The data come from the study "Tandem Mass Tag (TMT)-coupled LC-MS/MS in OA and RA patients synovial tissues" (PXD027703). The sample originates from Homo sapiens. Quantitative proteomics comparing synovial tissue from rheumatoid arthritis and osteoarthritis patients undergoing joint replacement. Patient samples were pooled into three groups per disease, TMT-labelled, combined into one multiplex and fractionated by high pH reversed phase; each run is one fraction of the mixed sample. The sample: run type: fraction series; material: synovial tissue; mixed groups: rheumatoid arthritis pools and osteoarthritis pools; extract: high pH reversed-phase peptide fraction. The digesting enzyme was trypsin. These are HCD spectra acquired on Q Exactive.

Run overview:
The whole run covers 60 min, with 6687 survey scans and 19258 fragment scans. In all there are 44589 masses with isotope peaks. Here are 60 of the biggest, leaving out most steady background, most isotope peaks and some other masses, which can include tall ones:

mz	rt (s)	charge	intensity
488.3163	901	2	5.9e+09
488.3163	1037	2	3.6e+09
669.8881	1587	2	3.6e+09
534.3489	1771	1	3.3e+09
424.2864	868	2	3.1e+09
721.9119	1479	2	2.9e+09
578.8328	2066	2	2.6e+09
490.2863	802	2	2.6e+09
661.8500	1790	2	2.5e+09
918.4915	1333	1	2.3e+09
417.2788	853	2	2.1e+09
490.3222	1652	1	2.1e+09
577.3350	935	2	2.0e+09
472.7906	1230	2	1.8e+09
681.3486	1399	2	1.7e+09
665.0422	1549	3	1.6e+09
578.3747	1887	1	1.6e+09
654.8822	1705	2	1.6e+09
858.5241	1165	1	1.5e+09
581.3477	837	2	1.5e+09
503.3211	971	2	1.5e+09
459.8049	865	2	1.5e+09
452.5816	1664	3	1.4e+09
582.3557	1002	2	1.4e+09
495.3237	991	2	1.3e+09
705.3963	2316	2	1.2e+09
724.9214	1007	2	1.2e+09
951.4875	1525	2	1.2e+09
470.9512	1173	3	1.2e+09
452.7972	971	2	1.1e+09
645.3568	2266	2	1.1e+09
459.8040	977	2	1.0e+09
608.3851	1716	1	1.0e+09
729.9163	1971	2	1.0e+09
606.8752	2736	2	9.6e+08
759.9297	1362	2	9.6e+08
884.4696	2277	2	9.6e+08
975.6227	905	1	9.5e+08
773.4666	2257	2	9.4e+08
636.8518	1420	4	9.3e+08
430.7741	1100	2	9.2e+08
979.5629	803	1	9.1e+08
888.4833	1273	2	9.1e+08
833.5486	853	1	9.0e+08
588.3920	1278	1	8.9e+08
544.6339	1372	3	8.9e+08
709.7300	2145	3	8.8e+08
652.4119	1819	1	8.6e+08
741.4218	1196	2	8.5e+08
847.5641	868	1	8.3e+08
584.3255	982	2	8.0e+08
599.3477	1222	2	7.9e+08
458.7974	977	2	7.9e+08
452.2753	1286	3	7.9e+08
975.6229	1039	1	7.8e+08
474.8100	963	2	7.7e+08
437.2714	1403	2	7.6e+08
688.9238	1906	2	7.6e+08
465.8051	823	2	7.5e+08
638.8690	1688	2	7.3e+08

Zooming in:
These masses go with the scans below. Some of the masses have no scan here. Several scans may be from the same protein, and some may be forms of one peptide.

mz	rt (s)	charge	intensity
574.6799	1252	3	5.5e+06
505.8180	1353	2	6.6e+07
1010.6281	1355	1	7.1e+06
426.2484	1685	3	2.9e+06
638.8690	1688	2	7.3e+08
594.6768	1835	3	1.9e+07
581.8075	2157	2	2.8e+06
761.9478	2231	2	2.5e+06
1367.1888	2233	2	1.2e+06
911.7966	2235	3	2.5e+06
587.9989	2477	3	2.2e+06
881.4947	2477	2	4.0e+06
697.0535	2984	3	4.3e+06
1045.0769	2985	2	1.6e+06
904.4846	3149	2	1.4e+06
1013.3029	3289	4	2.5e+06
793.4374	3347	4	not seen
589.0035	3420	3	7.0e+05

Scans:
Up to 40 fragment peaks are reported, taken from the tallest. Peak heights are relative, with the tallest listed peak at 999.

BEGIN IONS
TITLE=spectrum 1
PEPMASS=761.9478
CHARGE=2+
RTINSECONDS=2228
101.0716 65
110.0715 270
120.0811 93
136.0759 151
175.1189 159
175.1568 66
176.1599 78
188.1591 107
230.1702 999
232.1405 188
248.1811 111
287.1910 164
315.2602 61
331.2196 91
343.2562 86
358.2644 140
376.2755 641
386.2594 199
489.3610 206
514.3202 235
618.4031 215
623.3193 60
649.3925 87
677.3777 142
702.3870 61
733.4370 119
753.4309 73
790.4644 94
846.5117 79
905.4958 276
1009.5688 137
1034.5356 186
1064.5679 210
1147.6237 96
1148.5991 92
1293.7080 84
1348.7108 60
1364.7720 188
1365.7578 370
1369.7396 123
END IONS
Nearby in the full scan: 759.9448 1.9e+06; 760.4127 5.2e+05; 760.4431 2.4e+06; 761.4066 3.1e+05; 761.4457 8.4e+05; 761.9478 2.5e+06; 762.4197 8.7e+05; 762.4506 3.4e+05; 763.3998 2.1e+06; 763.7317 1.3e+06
Peaks accounted for: [(376.2755, "y1"), (489.3610, "y2"), (618.4031, "y3"), (733.4370, "y4"), (846.5117, "y5"), (1009.5688, "y6"), (287.1910, "b1"), (386.2594, "b2"), (514.3202, "b3"), (677.3777, "b4"), (790.4644, "b5"), (905.4958, "b6"), (1034.5356, "b7"), (1147.6237, "b8"), (358.2644, "a2"), (753.4309, "parent-NH3^2+"), (101.0716, "imm. Q"), (136.0759, "imm. Y"), (230.1702, "tag ion")]
Leading candidate: (tmt)-GVQYLN(deam)EIK(tmt) (confidence 0.99)

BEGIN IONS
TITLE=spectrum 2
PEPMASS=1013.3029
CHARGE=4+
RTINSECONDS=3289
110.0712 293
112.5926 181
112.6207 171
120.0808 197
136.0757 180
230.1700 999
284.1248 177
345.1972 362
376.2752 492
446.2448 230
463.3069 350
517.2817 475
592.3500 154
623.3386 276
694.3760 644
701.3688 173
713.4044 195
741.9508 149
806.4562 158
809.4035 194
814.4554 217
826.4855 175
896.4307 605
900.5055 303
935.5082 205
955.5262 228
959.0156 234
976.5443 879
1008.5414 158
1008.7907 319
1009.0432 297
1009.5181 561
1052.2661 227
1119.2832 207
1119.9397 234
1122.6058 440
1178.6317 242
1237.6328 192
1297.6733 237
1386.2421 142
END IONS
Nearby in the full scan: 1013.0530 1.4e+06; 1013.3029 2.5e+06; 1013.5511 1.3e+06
Peaks accounted for: [(376.2752, "y1"), (463.3069, "y2"), (623.3386, "y3"), (694.3760, "y4"), (809.4035, "y5"), (896.4307, "y6"), (1009.5181, "y7"), (1122.6058, "y8"), (1237.6328, "y9"), (345.1972, "b1"), (446.2448, "b2"), (517.2817, "b3"), (713.4044, "b5"), (826.4855, "b6"), (955.5262, "b7"), (741.9508, "b10^2+"), (935.5082, "b13^2+"), (900.5055, "b18^3+"), (976.5443, "b20^3+"), (1119.2832, "b24^3+"), (1008.7907, "parent-NH3^4+"), (230.1700, "tag ion"), (1009.0432, "parent-NH3^4+ isotope")]
Leading candidate: (tmt)-DTAPVLEGLK(tmt)EEEITK(tmt)EEIDILSDAC(cam)SK(tmt) isolated at M+1 (confidence 0.99)

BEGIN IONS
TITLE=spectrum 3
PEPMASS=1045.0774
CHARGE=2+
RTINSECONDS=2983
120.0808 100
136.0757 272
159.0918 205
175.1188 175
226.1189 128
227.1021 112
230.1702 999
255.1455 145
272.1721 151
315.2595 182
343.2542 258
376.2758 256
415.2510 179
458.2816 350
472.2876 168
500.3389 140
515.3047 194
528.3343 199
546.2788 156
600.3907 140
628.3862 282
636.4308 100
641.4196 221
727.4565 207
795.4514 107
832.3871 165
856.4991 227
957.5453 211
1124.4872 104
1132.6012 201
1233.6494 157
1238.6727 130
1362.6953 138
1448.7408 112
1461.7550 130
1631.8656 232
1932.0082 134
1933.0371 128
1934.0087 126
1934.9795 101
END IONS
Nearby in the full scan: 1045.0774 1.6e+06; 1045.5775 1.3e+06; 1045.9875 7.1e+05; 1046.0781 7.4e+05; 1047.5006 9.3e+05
Peaks accounted for: [(175.1188, "y1"), (272.1721, "y2"), (472.2876, "y4"), (1132.6012, "y10"), (1233.6494, "y11"), (1362.6953, "y12"), (1461.7550, "y13"), (1631.8656, "y15"), (343.2542, "b1"), (458.2816, "b2"), (515.3047, "b3"), (628.3862, "b4"), (727.4565, "b5"), (856.4991, "b6"), (957.5453, "b7"), (255.1455, "y2-NH3"), (315.2595, "a1"), (600.3907, "a4"), (136.0757, "imm. Y"), (230.1702, "tag ion")]
Leading candidate: (tmt)-LDGLVETPTGYIESLPR (confidence 0.99)

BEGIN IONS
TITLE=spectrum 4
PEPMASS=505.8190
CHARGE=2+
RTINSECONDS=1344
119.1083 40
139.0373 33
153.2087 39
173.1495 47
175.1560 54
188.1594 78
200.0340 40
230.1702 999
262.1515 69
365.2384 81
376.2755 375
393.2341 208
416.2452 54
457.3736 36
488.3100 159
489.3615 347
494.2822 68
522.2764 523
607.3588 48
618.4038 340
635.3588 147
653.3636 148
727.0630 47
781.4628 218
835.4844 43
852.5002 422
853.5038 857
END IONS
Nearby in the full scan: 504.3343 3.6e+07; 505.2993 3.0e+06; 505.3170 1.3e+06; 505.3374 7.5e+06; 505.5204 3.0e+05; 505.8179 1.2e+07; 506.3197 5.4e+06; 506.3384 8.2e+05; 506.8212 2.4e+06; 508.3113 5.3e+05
Peaks accounted for: [(262.1515, "y2"), (488.3100, "y4"), (607.3588, "y5-H2O"), (618.4038, "b4-H2O"), (230.1702, "tag ion")]
Leading candidate: (tmt)-VGHLLSR (confidence 0.90)

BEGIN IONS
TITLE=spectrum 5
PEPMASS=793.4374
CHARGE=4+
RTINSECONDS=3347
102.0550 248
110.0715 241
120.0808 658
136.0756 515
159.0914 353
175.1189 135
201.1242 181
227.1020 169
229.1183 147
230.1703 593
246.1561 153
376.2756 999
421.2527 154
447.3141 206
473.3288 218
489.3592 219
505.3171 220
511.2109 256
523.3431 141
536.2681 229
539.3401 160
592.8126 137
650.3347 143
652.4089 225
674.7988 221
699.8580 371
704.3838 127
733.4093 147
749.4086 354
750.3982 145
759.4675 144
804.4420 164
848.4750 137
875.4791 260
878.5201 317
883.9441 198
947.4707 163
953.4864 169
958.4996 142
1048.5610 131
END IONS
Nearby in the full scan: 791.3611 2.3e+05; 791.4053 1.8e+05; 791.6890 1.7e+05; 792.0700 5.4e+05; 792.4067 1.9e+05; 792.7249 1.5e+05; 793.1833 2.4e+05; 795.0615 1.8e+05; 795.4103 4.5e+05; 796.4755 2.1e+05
Peaks accounted for: [(376.2756, "y1"), (489.3592, "y2"), (878.5201, "y5"), (536.2681, "b7^2+"), (592.8126, "b8^2+"), (699.8580, "b10^2+"), (883.9441, "b14^2+"), (102.0550, "imm. E"), (110.0715, "imm. H"), (120.0808, "imm. F"), (136.0756, "imm. Y"), (230.1703, "tag ion")]
Leading candidate: (tmt)-DFVDHIDLVDPVDGVVLVDPEYLK(tmt) isolated at M+1 (confidence 0.85)

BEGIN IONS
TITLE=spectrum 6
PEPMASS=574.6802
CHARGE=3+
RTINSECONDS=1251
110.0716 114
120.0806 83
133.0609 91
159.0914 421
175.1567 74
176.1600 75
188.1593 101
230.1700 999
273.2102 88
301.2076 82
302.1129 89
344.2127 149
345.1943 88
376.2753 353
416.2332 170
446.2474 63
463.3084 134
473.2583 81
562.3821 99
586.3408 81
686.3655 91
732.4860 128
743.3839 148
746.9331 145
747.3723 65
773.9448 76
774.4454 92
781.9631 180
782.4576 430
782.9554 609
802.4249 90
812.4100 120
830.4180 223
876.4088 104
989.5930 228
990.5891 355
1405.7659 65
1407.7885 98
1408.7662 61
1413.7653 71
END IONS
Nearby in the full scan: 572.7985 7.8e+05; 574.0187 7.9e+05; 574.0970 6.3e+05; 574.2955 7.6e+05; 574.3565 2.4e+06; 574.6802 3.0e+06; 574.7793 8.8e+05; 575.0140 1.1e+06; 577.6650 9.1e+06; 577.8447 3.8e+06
Peaks accounted for: [(376.2753, "y1"), (446.2474, "b2"), (747.3723, "b5"), (876.4088, "b6"), (230.1700, "tag ion")]
Leading candidate: (tmt)-SETAEELK(tmt)K(tmt) (confidence 0.90)

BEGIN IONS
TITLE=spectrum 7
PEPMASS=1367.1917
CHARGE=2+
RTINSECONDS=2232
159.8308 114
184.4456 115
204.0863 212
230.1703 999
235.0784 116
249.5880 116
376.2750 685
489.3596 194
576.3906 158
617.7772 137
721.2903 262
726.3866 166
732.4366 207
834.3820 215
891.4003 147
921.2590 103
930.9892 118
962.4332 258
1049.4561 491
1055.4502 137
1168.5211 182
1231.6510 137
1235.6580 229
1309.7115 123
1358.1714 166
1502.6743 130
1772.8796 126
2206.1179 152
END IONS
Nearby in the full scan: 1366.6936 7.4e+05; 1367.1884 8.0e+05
Peaks accounted for: [(376.2750, "y1"), (489.3596, "y2"), (732.4366, "y4"), (721.2903, "b4"), (834.3820, "b5"), (891.4003, "b6"), (962.4332, "b7"), (1049.4561, "b8"), (1502.6743, "b12"), (1358.1714, "parent-NH3^2+"), (230.1703, "tag ion")]
Leading candidate: (tmt)-NC(cam)GC(cam)LGASPNLEQLQEENLK(tmt) isolated at M+1 (confidence 0.85)

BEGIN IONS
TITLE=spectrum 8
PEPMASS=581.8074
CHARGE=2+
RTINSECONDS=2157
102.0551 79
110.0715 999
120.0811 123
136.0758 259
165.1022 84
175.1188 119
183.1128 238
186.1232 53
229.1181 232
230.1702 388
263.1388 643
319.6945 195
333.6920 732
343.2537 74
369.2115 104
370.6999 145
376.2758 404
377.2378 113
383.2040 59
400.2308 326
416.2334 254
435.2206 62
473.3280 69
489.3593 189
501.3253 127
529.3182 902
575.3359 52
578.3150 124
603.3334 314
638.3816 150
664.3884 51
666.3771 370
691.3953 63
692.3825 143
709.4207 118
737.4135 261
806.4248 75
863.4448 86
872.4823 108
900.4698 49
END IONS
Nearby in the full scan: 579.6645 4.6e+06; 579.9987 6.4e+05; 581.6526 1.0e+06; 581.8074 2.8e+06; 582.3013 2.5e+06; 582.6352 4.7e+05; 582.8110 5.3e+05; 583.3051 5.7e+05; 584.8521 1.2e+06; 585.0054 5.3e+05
Peaks accounted for: [(263.1388, "y2"), (343.2537, "b1"), (529.3182, "b3"), (666.3771, "b4"), (333.6920, "b4^2+"), (737.4135, "b5"), (369.2115, "b5^2+"), (900.4698, "b6"), (501.3253, "a3"), (638.3816, "a4"), (709.4207, "a5"), (872.4823, "a6"), (102.0551, "imm. E"), (110.0715, "imm. H"), (120.0811, "imm. F"), (136.0758, "imm. Y"), (230.1702, "tag ion")]
Leading candidate: (tmt)-LGEHAYPF (confidence 0.90)

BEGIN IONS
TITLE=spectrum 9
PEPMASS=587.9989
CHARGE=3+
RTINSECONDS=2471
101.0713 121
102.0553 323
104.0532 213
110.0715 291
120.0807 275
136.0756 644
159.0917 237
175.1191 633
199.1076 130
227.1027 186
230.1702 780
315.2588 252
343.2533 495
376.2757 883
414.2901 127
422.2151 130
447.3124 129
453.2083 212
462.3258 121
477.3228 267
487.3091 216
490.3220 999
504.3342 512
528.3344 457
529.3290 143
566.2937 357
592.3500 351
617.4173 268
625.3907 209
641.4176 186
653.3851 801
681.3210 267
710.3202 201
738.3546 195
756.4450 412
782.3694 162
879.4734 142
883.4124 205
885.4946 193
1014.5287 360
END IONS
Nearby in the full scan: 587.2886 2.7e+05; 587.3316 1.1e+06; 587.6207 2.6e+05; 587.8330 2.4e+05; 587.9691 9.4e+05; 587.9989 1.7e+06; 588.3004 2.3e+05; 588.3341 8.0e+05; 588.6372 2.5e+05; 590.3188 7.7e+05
Peaks accounted for: [(376.2757, "y1"), (504.3342, "y2"), (617.4173, "y3"), (343.2533, "b1"), (414.2901, "b2"), (528.3344, "b3"), (641.4176, "b4"), (756.4450, "b5"), (885.4946, "b6"), (1014.5287, "b7"), (487.3091, "y2-NH3"), (315.2588, "a1"), (101.0713, "imm. Q"), (102.0553, "imm. E"), (104.0532, "imm. M"), (230.1702, "tag ion")]
Leading candidate: (tmt)-LANIDEEMLQK(tmt) (confidence 0.99)

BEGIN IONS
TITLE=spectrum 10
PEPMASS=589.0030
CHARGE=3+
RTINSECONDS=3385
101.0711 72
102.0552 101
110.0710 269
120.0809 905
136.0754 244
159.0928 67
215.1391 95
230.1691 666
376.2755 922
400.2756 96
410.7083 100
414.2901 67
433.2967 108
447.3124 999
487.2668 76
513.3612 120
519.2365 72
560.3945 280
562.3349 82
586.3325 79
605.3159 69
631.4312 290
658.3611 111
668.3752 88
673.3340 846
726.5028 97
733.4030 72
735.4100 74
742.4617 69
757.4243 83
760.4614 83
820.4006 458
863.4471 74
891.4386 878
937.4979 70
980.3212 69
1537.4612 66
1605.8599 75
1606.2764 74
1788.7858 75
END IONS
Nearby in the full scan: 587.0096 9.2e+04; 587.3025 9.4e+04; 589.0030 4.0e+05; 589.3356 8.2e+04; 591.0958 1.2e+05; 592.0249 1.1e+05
Peaks accounted for: nothing assigned
Leading candidate: not identified

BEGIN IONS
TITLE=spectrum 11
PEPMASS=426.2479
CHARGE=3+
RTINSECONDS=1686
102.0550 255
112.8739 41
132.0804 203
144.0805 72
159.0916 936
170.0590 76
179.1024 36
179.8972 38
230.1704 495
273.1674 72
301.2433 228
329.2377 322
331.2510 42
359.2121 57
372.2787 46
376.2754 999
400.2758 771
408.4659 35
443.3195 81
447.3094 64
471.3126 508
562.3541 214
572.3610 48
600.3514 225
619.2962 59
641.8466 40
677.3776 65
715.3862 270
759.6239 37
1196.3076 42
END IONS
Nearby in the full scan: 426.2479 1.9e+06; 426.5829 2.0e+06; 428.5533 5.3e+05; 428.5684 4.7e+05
Peaks accounted for: [(376.2754, "y1"), (562.3541, "y2"), (677.3776, "y3"), (329.2377, "b1"), (400.2758, "b2"), (471.3126, "b3"), (600.3514, "b4"), (715.3862, "b5"), (273.1674, "y2-NH3^2+"), (301.2433, "a1"), (372.2787, "a2"), (443.3195, "a3"), (572.3610, "a4"), (102.0550, "imm. E"), (159.0916, "imm. W"), (230.1704, "tag ion")]
Leading candidate: (tmt)-VAAEDWK(tmt) (confidence 0.99)

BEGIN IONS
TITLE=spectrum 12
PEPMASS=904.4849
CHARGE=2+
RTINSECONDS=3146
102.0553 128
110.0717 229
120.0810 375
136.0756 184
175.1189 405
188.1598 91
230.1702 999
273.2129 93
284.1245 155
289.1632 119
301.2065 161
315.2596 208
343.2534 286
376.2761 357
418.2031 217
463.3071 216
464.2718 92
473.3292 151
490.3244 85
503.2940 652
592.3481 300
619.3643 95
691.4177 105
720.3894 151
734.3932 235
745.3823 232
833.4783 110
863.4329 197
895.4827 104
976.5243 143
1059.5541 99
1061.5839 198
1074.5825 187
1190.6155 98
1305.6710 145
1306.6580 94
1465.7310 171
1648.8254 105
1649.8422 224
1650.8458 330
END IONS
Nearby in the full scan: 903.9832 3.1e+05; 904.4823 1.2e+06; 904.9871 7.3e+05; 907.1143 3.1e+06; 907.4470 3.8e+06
Peaks accounted for: [(175.1189, "y1"), (503.2940, "y4"), (1074.5825, "y9"), (1465.7310, "y12"), (343.2534, "b1"), (490.3244, "b2"), (619.3643, "b3"), (734.3932, "b4"), (863.4329, "b5"), (976.5243, "b6"), (1305.6710, "b9"), (464.2718, "y8-H2O^2+"), (1059.5541, "b7-H2O"), (315.2596, "a1"), (895.4827, "parent-H2O^2+"), (102.0553, "imm. E"), (120.0810, "imm. F"), (230.1702, "tag ion")]
Leading candidate: (tmt)-LFEDELTLDNLTR (confidence 0.99)

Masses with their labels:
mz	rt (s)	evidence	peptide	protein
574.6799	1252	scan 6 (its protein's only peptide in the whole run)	(tmt)-SETAEELK(tmt)K(tmt)	APOL1 (rests on one peptide)
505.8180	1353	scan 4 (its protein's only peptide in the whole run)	(tmt)-VGHLLSR	GPKOW (rests on one peptide)
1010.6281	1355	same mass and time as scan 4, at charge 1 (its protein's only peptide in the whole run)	(tmt)-VGHLLSR	GPKOW (rests on one peptide)
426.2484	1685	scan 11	(tmt)-VAAEDWK(tmt)	IGHA1 (or a close relative)
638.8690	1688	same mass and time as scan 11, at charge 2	(tmt)-VAAEDWK(tmt)	IGHA1 (or a close relative)
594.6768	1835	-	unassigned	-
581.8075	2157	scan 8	(tmt)-LGEHAYPF	ARRB1
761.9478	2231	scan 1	(tmt)-GVQYLN(deam)EIK(tmt)	EEF2
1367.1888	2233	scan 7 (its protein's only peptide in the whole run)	(tmt)-NC(cam)GC(cam)LGASPNLEQLQEENLK(tmt) isolated at M+1	RARS1 (rests on one peptide)
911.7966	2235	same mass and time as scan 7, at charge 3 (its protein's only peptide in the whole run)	(tmt)-NC(cam)GC(cam)LGASPNLEQLQEENLK(tmt) isolated at M+1	RARS1 (rests on one peptide)
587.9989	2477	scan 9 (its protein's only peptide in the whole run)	(tmt)-LANIDEEMLQK(tmt)	RARS1 (rests on one peptide)
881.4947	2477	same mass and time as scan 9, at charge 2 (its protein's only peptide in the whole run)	(tmt)-LANIDEEMLQK(tmt)	RARS1 (rests on one peptide)
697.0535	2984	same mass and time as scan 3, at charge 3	(tmt)-LDGLVETPTGYIESLPR	NAP1L1
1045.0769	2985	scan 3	(tmt)-LDGLVETPTGYIESLPR	NAP1L1
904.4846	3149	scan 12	(tmt)-LFEDELTLDNLTR	LETM1
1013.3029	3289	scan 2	(tmt)-DTAPVLEGLK(tmt)EEEITK(tmt)EEIDILSDAC(cam)SK(tmt) isolated at M+1	LETM1
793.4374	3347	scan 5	(tmt)-DFVDHIDLVDPVDGVVLVDPEYLK(tmt) isolated at M+1	ARRB1
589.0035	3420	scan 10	unassigned	-

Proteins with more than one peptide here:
- Scans 2 and 12: 2 peptides of Mitochondrial proton/calcium exchanger protein (LETM1, O95202). These scans cover residues 311-323 and 527-554 of its 739 residues.
- Scans 5 and 8: 2 peptides of Beta-arrestin-1 (ARRB1, P49407). These scans cover residues 26-49 and 108-115 of its 418 residues.
- Scans 7 and 9: 2 peptides of Arginine--tRNA ligase, cytoplasmic (RARS1, P54136). These scans cover residues 31-50 and 547-557 of its 660 residues.